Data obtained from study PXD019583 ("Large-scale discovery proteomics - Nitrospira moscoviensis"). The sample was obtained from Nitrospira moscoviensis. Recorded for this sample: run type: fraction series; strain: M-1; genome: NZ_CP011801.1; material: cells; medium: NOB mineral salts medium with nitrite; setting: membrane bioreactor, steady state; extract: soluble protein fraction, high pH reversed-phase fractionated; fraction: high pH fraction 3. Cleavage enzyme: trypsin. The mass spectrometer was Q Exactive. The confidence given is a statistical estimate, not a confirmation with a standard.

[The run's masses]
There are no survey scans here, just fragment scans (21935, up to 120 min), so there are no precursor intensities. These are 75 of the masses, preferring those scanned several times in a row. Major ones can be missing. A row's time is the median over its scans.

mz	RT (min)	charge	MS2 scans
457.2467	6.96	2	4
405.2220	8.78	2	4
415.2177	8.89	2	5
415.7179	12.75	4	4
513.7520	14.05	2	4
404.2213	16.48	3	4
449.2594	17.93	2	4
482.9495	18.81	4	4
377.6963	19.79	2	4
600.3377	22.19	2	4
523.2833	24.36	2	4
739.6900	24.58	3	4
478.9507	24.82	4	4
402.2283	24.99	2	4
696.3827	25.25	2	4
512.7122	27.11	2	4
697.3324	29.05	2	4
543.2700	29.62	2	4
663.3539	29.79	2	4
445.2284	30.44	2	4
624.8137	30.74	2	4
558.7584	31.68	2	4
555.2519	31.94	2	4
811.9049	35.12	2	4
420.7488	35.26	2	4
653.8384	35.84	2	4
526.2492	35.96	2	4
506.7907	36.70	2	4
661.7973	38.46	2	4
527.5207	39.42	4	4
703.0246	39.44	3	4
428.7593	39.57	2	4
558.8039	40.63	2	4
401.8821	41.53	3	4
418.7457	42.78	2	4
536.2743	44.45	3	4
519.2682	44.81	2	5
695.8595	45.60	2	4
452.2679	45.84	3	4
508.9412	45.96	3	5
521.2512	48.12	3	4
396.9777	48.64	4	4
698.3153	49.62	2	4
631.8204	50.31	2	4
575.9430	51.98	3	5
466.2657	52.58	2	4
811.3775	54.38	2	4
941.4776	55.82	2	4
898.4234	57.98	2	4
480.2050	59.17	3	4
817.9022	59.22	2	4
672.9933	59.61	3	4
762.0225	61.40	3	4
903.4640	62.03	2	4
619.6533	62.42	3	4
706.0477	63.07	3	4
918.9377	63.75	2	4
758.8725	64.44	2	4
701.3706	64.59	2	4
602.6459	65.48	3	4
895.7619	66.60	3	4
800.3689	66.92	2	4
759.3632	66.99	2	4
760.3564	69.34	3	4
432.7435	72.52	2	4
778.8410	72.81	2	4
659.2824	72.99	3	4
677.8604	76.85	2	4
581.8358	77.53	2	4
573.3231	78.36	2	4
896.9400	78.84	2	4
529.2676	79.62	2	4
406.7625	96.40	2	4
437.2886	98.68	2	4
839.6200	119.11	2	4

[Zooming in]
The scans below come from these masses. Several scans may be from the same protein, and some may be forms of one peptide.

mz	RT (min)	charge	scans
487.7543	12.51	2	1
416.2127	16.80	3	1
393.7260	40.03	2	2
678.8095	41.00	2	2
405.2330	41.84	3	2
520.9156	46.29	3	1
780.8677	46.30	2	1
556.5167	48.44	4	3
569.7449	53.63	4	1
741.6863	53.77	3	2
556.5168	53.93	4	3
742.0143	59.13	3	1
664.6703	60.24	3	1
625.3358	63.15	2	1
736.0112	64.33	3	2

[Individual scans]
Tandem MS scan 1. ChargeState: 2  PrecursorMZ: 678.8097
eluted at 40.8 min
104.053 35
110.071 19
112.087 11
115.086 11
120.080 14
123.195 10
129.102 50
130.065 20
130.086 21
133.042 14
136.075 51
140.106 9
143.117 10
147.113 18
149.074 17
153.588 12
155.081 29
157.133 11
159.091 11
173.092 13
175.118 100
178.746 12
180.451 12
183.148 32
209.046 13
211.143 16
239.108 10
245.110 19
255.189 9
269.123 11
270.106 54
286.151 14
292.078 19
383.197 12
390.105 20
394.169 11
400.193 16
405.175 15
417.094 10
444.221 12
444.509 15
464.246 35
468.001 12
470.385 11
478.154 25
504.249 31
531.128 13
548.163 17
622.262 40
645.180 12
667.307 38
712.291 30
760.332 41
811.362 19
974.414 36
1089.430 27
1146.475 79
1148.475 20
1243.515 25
Leading candidate: no reliable match

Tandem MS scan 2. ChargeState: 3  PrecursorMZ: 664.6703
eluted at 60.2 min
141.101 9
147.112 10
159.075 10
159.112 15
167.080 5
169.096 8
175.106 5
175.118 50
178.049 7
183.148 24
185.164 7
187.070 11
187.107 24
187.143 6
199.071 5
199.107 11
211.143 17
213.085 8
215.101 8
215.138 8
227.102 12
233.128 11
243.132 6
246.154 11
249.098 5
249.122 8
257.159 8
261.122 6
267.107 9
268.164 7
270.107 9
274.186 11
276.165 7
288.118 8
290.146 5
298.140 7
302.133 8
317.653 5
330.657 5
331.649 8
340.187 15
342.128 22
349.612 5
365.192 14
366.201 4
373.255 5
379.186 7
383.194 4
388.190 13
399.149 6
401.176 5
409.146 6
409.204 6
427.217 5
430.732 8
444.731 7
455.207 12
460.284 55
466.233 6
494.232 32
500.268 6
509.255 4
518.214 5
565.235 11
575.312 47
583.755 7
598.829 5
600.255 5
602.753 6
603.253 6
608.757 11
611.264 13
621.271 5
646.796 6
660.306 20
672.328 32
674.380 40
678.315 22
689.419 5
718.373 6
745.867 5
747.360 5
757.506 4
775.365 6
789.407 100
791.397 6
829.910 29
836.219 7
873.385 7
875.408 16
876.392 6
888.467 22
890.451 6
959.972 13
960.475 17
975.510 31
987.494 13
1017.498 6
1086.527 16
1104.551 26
Leading candidate: INHEPSPLESVDVDSVVR
Certainty: firm
Alternatives: -
Peak annotations: 789.407 -> y7; 460.284 -> y4; 175.118 -> y1; 575.312 -> y5; 674.380 -> y6; 494.232 -> b4; 975.510 -> y9; 187.107 -> int SV; 183.148 -> int PL-CO; 678.315 -> b6; 660.306 -> b6-H2O; 211.143 -> int PL; 1086.527 -> b10-H2O; 340.187 -> int PLE; 159.112 -> int SV-CO; 365.192 -> b3; 388.190 -> b7++; 227.102 -> int EP; 199.107 -> int EP-CO; 274.186 -> y2; 267.107 -> int HE; 215.101 -> int VD; 302.133 -> int SVD; 257.159 -> y2-NH3; 215.138 -> int LE-CO; 169.096 -> int SV-H2O; 379.186 -> b7-H2O++; 444.731 -> b8++; 1017.498 -> b9; 243.132 -> int LE; 775.365 -> b7; 427.217 -> int SPLE; 249.098 -> int HE-H2O; 330.657 -> b6-H2O++; 373.255 -> y3; 509.255 -> b9++

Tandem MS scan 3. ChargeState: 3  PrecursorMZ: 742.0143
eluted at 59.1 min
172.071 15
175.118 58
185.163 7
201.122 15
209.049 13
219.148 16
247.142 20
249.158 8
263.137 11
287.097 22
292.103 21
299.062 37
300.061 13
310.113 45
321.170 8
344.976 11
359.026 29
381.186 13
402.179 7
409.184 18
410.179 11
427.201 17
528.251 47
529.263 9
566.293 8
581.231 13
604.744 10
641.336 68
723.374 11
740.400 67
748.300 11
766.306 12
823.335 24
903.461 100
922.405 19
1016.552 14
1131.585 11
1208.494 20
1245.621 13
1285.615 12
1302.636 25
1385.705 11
Leading candidate: GN[Deamidated]HVGDGQGVGNDIYVITHDR
Certainty: good
Alternatives: -
Peak annotations: 903.461 -> y7; 641.336 -> y5; 740.400 -> y6; 175.118 -> y1; 528.251 -> y4; 310.113 -> b3; 1302.636 -> y11; 823.335 -> b9; 287.097 -> int GND; 292.103 -> b3-H2O; 1208.494 -> b13; 922.405 -> b10; 409.184 -> b4; 427.201 -> y3; 172.071 -> int GN; 1016.552 -> y8; 581.231 -> b6; 381.186 -> a4; 1245.621 -> y10; 766.306 -> b8; 1285.615 -> y11-NH3; 410.179 -> y3-NH3; 263.137 -> int YV; 1131.585 -> y9; 748.300 -> b8-H2O; 723.374 -> y6-NH3; 604.744 -> b13++; 321.170 -> y5++; 566.293 -> y9++

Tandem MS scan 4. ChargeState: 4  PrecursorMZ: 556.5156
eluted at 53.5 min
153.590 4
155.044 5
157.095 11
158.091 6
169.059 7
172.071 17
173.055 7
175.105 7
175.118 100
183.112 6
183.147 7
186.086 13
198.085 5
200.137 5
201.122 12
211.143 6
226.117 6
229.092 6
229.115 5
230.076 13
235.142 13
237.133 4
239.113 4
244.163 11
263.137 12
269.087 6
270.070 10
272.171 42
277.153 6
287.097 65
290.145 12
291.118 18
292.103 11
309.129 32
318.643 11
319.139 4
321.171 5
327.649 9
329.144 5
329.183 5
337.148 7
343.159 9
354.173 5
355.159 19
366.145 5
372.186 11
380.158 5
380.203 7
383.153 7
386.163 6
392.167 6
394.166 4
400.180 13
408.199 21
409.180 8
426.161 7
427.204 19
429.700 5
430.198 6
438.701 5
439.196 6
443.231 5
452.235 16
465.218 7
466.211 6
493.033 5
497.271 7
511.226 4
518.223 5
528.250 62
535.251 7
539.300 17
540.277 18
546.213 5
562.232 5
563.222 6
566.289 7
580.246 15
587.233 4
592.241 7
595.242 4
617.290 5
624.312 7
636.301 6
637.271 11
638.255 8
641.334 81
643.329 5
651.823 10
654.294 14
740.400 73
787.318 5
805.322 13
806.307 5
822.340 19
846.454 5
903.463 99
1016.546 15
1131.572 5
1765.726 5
Against scan 3, the neutral mass is about 0.99 Da lighter. Shared peaks include that scan's y4, y5, y5++, y6, y7, y8, y9 and y9++. Moved by the same mass: that scan's b3 to 309.129, b4 to 408.199, b6 to 580.246, b9 to 822.340.
Leading candidate: GNHVGDGQGVGNDIYVITHDR
Certainty: good
Alternatives: -
Peak annotations: 175.118 -> y1; 903.463 -> y7; 641.334 -> y5; 740.400 -> y6; 287.097 -> int GND; 528.250 -> y4; 309.129 -> b3; 408.199 -> b4; 822.340 -> b9; 427.204 -> y3; 291.118 -> b3-H2O; 172.071 -> b2; 452.235 -> y7++; 1016.546 -> y8; 580.246 -> b6; 235.142 -> int YV-CO; 186.086 -> int GQ; 805.322 -> b9-NH3; 400.180 -> int GNDI; 230.076 -> int ND; 263.137 -> int YV; 201.122 -> int DI-CO; 290.145 -> y2; 637.271 -> b7; 157.095 -> int VG; 292.103 -> b3-NH3; 651.823 -> y11++; 343.159 -> int NDI; 409.180 -> int HVGD; 624.312 -> y5-NH3; 380.203 -> a4; 465.218 -> b5; 566.289 -> y9++; 173.055 -> int GD; 563.222 -> b6-NH3; 386.163 -> int VGND; 158.091 -> y1-NH3; 277.153 -> int IY; 155.044 -> b2-NH3; 1131.572 -> y9; 321.171 -> y5++; 229.115 -> int DI; 329.144 -> int VGDG; 443.231 -> y7-H2O++; 562.232 -> b6-H2O; 239.113 -> int TH; 237.133 -> int HV; 319.139 -> b7++; 511.226 -> y4-NH3

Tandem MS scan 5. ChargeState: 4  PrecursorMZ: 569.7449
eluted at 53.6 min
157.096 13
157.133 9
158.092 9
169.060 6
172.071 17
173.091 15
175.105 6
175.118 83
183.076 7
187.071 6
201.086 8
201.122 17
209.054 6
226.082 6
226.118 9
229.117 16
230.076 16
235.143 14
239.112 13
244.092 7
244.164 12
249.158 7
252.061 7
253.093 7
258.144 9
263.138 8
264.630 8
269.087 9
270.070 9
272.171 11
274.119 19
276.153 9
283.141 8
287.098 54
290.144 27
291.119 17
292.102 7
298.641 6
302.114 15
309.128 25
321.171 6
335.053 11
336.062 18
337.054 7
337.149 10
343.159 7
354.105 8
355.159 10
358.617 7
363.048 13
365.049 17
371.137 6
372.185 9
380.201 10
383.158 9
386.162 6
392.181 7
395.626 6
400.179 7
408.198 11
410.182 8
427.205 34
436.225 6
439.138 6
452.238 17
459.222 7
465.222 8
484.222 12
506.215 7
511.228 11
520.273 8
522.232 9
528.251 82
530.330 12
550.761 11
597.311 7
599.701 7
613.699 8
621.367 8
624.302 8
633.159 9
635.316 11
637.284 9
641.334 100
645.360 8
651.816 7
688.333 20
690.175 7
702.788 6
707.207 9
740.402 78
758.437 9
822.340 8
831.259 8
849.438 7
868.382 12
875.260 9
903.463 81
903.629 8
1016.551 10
Against scan 4, the neutral mass is about 52.92 Da heavier. Shared peaks include scan 4's y4, y5, y5++, y6, y7, y7++, y8 and y11++. Moved by the same mass: that scan's b6 to 633.159, b7 to 690.175, b9 to 875.260.
Leading candidate: GNHVGDGQGVGNDIYVITHDR, carrying an iron(III) ion in place of three protons (+52.911 Da) at an undetermined site
Certainty: good
Alternatives: -
Peak annotations: 641.334 -> y5; 175.118 -> y1; 528.251 -> y4; 903.463 -> y7; 740.402 -> y6; 287.098 -> int GND; 427.205 -> y3; 290.144 -> y2; 309.128 -> b3; 291.119 -> b3-H2O; 201.122 -> int DI-CO; 452.238 -> y7++; 172.071 -> b2; 229.117 -> int DI; 230.076 -> int ND; 235.143 -> int YV-CO; 157.096 -> int VG; 239.112 -> int TH; 408.198 -> b4; 511.228 -> y4-NH3; 1016.551 -> y8; 380.201 -> a4; 875.260 -> b9; 158.092 -> y1-NH3; 633.159 -> b6; 465.222 -> b5; 264.630 -> y4++; 263.138 -> int YV; 410.182 -> y3-NH3; 624.302 -> y5-NH3; 690.175 -> b7; 343.159 -> int NDI; 651.816 -> y11++; 292.102 -> b3-NH3; 392.181 -> int DIY; 253.093 -> int HD; 400.179 -> int GNDI; 321.171 -> y5++

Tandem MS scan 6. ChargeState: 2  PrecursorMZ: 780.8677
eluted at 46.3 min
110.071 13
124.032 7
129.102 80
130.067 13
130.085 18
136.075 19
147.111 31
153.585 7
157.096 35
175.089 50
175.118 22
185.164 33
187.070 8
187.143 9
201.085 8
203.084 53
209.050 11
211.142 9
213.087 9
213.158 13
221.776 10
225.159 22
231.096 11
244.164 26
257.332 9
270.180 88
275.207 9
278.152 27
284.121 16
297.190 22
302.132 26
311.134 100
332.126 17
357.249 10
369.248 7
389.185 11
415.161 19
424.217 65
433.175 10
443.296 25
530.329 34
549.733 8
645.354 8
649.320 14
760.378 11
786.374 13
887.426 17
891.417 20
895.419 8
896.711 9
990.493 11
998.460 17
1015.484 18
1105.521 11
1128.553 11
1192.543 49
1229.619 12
Leading candidate: MAETIQTHIEEMK
Certainty: firm
Alternatives: -
Peak annotations: 129.102 -> y1-H2O; 203.084 -> b2; 175.089 -> a2; 147.111 -> y1; 278.152 -> y2; 302.132 -> int AET; 415.161 -> b4-H2O; 130.085 -> y1-NH3; 1015.484 -> y8; 332.126 -> b3; 887.426 -> y7; 998.460 -> y8-NH3; 284.121 -> int AET-H2O; 649.320 -> y5; 110.071 -> imm H; 786.374 -> y6; 1229.619 -> y10; 389.185 -> y3-H2O; 433.175 -> b4
Probably mixed in: GVLVSDVMDDSPAKK, charge 2, m/z 780.90; its peaks: 157.096 -> b2; 270.180 -> b3; 275.207 -> y2; 369.248 -> b4; 443.296 -> y4; 530.329 -> y5; 645.354 -> y6; 760.378 -> y7; 891.417 -> y8; 990.493 -> y9; 1105.521 -> y10; 1192.543 -> y11

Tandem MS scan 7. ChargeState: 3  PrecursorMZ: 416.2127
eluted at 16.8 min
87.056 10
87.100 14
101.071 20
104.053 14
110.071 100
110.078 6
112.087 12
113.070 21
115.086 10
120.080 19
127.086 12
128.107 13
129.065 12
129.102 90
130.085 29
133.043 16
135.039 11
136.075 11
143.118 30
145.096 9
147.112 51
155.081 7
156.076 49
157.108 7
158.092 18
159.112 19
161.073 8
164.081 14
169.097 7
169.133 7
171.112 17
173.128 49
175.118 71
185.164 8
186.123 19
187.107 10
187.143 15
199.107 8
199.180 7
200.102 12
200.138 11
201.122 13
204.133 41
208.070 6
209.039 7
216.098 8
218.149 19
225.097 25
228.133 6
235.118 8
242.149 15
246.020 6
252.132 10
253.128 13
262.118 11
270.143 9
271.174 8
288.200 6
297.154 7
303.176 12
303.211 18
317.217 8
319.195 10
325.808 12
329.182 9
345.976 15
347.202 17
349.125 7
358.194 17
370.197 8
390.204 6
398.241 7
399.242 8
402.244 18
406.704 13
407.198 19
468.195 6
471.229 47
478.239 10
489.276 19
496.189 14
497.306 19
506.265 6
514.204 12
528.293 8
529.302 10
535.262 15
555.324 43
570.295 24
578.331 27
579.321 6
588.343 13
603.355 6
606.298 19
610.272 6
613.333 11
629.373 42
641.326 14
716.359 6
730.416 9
Leading candidate: RQADVAAGMATR
Certainty: good
Alternatives: -
Peak annotations: 175.118 -> y1; 471.229 -> b4; 570.295 -> b5; 101.071 -> imm Q; 606.298 -> y6; 158.092 -> y1-NH3; 347.202 -> y3; 535.262 -> y5; 641.326 -> b6; 104.053 -> imm M; 112.087 -> imm R-NH3; 613.333 -> a6; 478.239 -> y4; 157.108 -> y1-H2O

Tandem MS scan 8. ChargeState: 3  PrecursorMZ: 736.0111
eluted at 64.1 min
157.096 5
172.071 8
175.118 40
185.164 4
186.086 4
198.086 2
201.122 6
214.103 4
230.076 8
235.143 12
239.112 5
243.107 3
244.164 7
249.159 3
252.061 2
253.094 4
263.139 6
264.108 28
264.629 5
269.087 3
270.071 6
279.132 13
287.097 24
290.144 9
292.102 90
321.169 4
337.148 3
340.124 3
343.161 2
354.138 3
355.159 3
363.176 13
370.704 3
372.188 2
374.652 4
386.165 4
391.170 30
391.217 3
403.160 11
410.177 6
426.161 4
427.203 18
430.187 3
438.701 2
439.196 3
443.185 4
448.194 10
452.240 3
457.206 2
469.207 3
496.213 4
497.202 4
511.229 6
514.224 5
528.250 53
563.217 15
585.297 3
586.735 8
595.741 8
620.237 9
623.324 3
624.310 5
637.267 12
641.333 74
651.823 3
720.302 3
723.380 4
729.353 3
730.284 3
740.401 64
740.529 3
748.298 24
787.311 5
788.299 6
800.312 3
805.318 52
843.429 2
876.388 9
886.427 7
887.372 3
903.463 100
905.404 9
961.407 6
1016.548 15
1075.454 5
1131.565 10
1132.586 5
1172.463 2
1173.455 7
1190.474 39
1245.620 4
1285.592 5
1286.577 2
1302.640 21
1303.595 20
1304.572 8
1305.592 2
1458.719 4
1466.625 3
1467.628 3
Leading candidate: none found

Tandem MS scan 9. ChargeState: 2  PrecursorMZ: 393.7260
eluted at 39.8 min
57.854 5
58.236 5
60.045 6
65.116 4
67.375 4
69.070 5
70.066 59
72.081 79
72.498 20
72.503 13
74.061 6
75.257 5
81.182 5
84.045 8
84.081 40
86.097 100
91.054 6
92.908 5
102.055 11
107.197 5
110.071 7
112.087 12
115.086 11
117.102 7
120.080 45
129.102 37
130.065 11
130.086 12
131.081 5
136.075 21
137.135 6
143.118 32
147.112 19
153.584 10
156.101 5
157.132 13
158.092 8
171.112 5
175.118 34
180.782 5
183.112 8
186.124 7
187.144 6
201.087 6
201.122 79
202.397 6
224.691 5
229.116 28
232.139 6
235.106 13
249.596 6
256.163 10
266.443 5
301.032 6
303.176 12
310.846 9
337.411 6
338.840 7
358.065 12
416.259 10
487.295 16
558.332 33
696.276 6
Leading candidate: DLAALAGR
Certainty: firm
Alternatives: -
Peak annotations: 86.097 -> imm L/I; 201.122 -> a2; 175.118 -> y1; 558.332 -> y6; 229.116 -> b2; 487.295 -> y5; 112.087 -> imm R-NH3; 303.176 -> y3; 416.259 -> y4; 256.163 -> int LAA; 158.092 -> y1-NH3; 232.139 -> y2

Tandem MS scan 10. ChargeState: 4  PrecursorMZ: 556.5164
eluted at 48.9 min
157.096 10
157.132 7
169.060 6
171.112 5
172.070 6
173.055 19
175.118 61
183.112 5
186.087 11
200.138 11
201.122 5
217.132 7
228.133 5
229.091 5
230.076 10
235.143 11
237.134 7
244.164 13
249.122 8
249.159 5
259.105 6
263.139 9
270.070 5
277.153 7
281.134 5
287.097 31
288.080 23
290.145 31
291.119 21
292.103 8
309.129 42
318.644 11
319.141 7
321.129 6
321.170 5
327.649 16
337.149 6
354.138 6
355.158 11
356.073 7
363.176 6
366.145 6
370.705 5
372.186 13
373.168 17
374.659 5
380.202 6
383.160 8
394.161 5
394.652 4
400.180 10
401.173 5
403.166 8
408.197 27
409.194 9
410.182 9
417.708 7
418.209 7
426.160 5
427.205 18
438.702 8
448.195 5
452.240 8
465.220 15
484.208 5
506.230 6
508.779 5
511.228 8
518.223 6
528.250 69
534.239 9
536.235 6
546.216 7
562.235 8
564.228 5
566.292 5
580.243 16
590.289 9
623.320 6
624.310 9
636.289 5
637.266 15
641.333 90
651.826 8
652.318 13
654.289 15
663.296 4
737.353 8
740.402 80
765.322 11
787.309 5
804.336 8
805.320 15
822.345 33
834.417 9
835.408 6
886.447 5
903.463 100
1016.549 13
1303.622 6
The same precursor as scan 4, but 5 min earlier. Shared peaks include scan 4's y5, y5++, y6, y7, y7++, y8, y9++ and y11++.
Leading candidate: GNHVGDGQGVGNDIYVITHDR
Certainty: good
Alternatives: GNHVGDGQGVGDNIYVITHDR - speculative
More than one sequence is compatible with the scan.
Peak annotations, taking the likeliest candidate: 903.463 -> y7; 641.333 -> y5; 740.402 -> y6; 528.250 -> y4; 175.118 -> y1; 309.129 -> b3; 822.345 -> b9; 290.145 -> y2; 287.097 -> int GND; 408.197 -> b4; 291.119 -> b3-H2O; 173.055 -> int GD; 427.205 -> y3; 580.243 -> b6; 637.266 -> b7; 805.320 -> b9-NH3; 465.220 -> b5; 1016.549 -> y8; 235.143 -> int YV-CO; 765.322 -> b8; 186.087 -> int GQ; 400.180 -> int GNDI; 230.076 -> int ND; 157.096 -> int VG; 263.139 -> int YV; 410.182 -> y3-NH3; 409.194 -> y3-H2O; 624.310 -> y5-NH3; 452.240 -> y7++; 651.826 -> y11++; 562.235 -> b6-H2O; 511.228 -> y4-NH3; 804.336 -> b9-H2O; 403.166 -> b9-NH3++; 292.103 -> b3-NH3; 277.153 -> int IY; 237.134 -> int HV; 319.141 -> b7++; 380.202 -> a4; 354.138 -> int THD; 623.320 -> y10++; 172.070 -> b2; 566.292 -> y9++; 886.447 -> y7-NH3; 321.170 -> y5++; 249.159 -> int IY-CO; 508.779 -> y8++; 370.705 -> y6++; 448.195 -> b5-NH3; 281.134 -> a3

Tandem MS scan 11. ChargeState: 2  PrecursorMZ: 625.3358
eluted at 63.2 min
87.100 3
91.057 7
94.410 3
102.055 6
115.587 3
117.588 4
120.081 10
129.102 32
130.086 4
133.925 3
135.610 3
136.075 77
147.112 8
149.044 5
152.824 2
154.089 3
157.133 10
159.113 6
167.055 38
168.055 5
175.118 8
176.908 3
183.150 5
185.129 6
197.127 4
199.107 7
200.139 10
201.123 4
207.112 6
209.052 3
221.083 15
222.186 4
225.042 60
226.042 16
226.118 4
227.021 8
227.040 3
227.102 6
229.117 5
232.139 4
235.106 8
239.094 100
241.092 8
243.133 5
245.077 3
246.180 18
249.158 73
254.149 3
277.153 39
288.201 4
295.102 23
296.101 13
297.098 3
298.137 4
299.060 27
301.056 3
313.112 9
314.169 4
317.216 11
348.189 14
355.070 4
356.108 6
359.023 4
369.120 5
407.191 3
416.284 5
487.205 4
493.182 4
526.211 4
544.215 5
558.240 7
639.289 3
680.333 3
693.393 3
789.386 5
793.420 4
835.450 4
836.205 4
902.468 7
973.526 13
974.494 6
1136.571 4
Leading candidate: no peptide assigned

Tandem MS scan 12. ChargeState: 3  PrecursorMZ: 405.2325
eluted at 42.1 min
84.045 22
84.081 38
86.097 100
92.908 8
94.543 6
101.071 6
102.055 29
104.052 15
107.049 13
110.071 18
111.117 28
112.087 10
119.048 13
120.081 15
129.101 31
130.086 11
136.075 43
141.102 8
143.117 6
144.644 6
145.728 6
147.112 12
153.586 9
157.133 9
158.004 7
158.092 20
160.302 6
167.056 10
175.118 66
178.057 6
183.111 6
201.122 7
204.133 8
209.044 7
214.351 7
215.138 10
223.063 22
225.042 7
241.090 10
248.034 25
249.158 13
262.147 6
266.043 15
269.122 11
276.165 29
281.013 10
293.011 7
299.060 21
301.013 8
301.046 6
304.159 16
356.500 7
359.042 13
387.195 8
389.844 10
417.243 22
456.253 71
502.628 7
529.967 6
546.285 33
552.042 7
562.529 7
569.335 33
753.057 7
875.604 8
Leading candidate: IRADIVELER
Certainty: firm
Alternatives: -
Peak annotations: 86.097 -> imm L/I; 456.253 -> b4; 175.118 -> y1; 546.285 -> y4; 569.335 -> b5; 102.055 -> imm E; 276.165 -> b5-H2O++; 84.045 -> imm E-H2O; 417.243 -> y3; 158.092 -> y1-NH3; 304.159 -> y2; 112.087 -> imm R-NH3

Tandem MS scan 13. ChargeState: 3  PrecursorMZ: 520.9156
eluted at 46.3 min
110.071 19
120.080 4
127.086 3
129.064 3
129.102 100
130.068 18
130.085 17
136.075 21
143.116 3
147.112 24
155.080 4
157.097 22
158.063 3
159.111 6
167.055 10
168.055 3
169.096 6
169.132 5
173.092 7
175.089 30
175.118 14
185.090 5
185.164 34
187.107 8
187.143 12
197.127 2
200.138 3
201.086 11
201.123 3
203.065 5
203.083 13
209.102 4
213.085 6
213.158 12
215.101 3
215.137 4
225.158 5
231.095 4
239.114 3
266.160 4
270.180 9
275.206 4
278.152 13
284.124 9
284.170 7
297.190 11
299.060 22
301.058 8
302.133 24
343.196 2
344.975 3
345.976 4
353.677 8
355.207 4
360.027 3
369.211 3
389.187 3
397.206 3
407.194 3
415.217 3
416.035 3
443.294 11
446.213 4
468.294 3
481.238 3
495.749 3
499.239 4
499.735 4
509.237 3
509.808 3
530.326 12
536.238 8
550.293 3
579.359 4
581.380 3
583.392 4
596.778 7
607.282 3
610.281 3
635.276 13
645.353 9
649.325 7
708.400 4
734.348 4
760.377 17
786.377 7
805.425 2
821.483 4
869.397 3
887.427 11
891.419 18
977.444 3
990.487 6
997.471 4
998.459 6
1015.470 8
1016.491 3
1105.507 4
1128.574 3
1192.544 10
The same neutral mass as scan 6, in a different charge state and at about the same time. The peaks in common include scan 6's b2, y1, y2, y5, y6, y7 and y8.
Leading candidate: MAETIQTHIEEMK
Certainty: firm
Alternatives: -
Peak annotations: 129.102 -> y1-H2O; 175.089 -> a2; 147.112 -> y1; 302.133 -> int AET; 110.071 -> imm H; 130.085 -> y1-NH3; 203.083 -> b2; 278.152 -> y2; 887.427 -> y7; 284.124 -> int AET-H2O; 1015.470 -> y8; 536.238 -> y4; 786.377 -> y6; 649.325 -> y5; 998.459 -> y8-NH3; 499.735 -> y8-NH3++; 499.239 -> y8-H2O++; 997.471 -> y8-H2O; 481.238 -> int THIE; 415.217 -> int AETI; 407.194 -> y3; 509.237 -> int HIEE; 1128.574 -> y9; 389.187 -> y3-H2O; 343.196 -> int TIQ
Probably mixed in: GVLVSDVMDDSPAKK, charge 3, m/z 520.93; its peaks: 157.097 -> b2; 270.180 -> b3; 275.206 -> y2; 443.294 -> y4; 530.326 -> y5; 645.353 -> y6; 760.377 -> y7; 891.419 -> y8; 990.487 -> y9; 1105.507 -> y10; 1192.544 -> y11

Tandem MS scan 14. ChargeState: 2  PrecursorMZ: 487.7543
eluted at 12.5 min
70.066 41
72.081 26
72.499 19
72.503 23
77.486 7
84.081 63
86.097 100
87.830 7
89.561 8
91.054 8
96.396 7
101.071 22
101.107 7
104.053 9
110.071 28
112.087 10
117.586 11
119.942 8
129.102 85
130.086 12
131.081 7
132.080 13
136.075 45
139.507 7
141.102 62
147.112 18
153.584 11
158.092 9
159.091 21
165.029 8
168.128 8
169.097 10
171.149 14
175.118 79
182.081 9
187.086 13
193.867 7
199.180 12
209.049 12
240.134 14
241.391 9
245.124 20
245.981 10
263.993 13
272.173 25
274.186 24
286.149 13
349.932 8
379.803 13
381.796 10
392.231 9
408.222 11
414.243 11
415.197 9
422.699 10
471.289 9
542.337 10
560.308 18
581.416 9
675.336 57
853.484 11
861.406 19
Leading candidate: LWDEQKR
Certainty: good
Alternatives: -
Peak annotations: 86.097 -> imm L/I; 175.118 -> y1; 84.081 -> imm K-NH3; 675.336 -> y5; 272.173 -> a2; 101.071 -> imm Q; 159.091 -> imm W; 861.406 -> y6; 560.308 -> y4; 414.243 -> y3-NH3; 422.699 -> y6-NH3++; 112.087 -> imm R-NH3; 415.197 -> b3; 158.092 -> y1-NH3; 101.107 -> imm K

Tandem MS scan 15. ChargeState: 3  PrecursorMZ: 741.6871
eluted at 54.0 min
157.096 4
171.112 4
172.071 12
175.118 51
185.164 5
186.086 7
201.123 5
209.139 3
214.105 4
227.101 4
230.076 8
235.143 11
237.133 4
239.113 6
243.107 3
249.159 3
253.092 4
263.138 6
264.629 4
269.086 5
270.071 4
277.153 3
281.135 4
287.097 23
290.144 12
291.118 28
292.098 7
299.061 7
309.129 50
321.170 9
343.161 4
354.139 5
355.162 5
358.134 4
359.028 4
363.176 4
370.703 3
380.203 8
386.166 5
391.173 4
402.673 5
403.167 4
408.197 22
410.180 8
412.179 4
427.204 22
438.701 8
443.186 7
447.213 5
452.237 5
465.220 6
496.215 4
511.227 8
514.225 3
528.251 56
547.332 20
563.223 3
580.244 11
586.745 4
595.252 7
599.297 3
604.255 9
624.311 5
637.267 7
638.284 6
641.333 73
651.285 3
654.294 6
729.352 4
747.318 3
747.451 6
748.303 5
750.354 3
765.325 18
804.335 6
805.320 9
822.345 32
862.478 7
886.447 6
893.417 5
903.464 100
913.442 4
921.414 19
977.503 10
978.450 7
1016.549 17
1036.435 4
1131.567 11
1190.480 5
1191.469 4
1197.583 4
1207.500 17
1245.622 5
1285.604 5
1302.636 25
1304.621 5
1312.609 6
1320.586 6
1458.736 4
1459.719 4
The same neutral mass as scan 10, at another charge, but 5 min later. The peaks in common include scan 10's y3, y4, y5, y5++, y6++, y7, y7++ and y8.
Leading candidate: GNHVGDGQGVGNDIYVITHDR
Certainty: good
Alternatives: GNHVGDGQGVGDNIYVITHDR - speculative
More than one sequence is compatible with the scan.
Peak annotations, taking the likeliest candidate: 903.464 -> y7; 641.333 -> y5; 528.251 -> y4; 175.118 -> y1; 309.129 -> b3; 822.345 -> b9; 291.118 -> b3-H2O; 1302.636 -> y11; 287.097 -> int GND; 427.204 -> y3; 408.197 -> b4; 921.414 -> b10; 765.325 -> b8; 1016.549 -> y8; 1207.500 -> b13; 172.071 -> b2; 290.144 -> y2; 1131.567 -> y9; 580.244 -> b6; 235.143 -> int YV-CO; 604.255 -> b13++; 805.320 -> b9-NH3; 321.170 -> y5++; 410.180 -> y3-NH3; 380.203 -> a4; 230.076 -> int ND; 511.227 -> y4-NH3; 637.267 -> b7; 595.252 -> b13-H2O++; 186.086 -> int GQ; 886.447 -> y7-NH3; 465.220 -> b5; 263.138 -> int YV; 1320.586 -> b14; 239.113 -> int TH; 804.335 -> b9-H2O; 402.673 -> b9-H2O++; 748.303 -> b8-NH3; 1190.480 -> b13-NH3; 893.417 -> a10; 624.311 -> y5-NH3; 447.213 -> b5-H2O; 452.237 -> y7++; 386.166 -> int VGND; 1285.604 -> y11-NH3; 1245.622 -> y10; 354.139 -> int THD; 214.105 -> y3++; 264.629 -> y4++; 343.161 -> int NDI; 403.167 -> b9-NH3++; 1458.736 -> y13; 391.173 -> b4-NH3; 253.092 -> int HD; 358.134 -> int GDGQ; 281.135 -> a3; 157.096 -> int VG; 237.133 -> int HV; 747.318 -> b8-H2O; 243.107 -> int GQG; 563.223 -> b6-NH3; 249.159 -> int IY-CO; 209.139 -> int HV-CO; 370.703 -> y6++; 277.153 -> int IY

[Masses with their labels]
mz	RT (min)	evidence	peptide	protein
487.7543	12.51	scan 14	LWDEQKR	Lipoprotein (A0A0K2GA76)
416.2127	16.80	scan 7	RQADVAAGMATR	Lipoprotein (A0A0K2GA76)
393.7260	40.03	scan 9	DLAALAGR	histidine kinase (A0A0K2GJ87)
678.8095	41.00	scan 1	no label	-
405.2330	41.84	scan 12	IRADIVELER	histidine kinase (A0A0K2GJ87)
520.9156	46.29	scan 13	MAETIQTHIEEMK	histidine kinase (A0A0K2GJ87)
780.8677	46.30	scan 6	MAETIQTHIEEMK	histidine kinase (A0A0K2GJ87)
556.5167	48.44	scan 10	GNHVGDGQGVGNDIYVITHDR	yfhL
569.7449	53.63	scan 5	GNHVGDGQGVGNDIYVITHDR with an iron(III) ion in place of three protons (+52.911 Da); the site is not settled	yfhL
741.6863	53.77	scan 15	GNHVGDGQGVGNDIYVITHDR	yfhL
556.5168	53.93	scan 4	GNHVGDGQGVGNDIYVITHDR	yfhL
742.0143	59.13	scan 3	GN[Deamidated]HVGDGQGVGNDIYVITHDR	yfhL
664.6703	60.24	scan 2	INHEPSPLESVDVDSVVR	histidine kinase (A0A0K2GJ87)
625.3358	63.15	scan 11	no label	-
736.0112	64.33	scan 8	no label	-

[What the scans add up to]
- Scans 2, 6, 9, 12 and 13: 4 peptides of histidine kinase (NITMOv2_4540, A0A0K2GJ87). These scans cover residues 87-96, 251-263, 490-497 and 504-521 of its 685 residues.
- Scans 7 and 14: 2 peptides of Lipoprotein (NITMOv2_1444, A0A0K2GA76). These scans cover residues 133-144 and 153-159 of its 178 residues.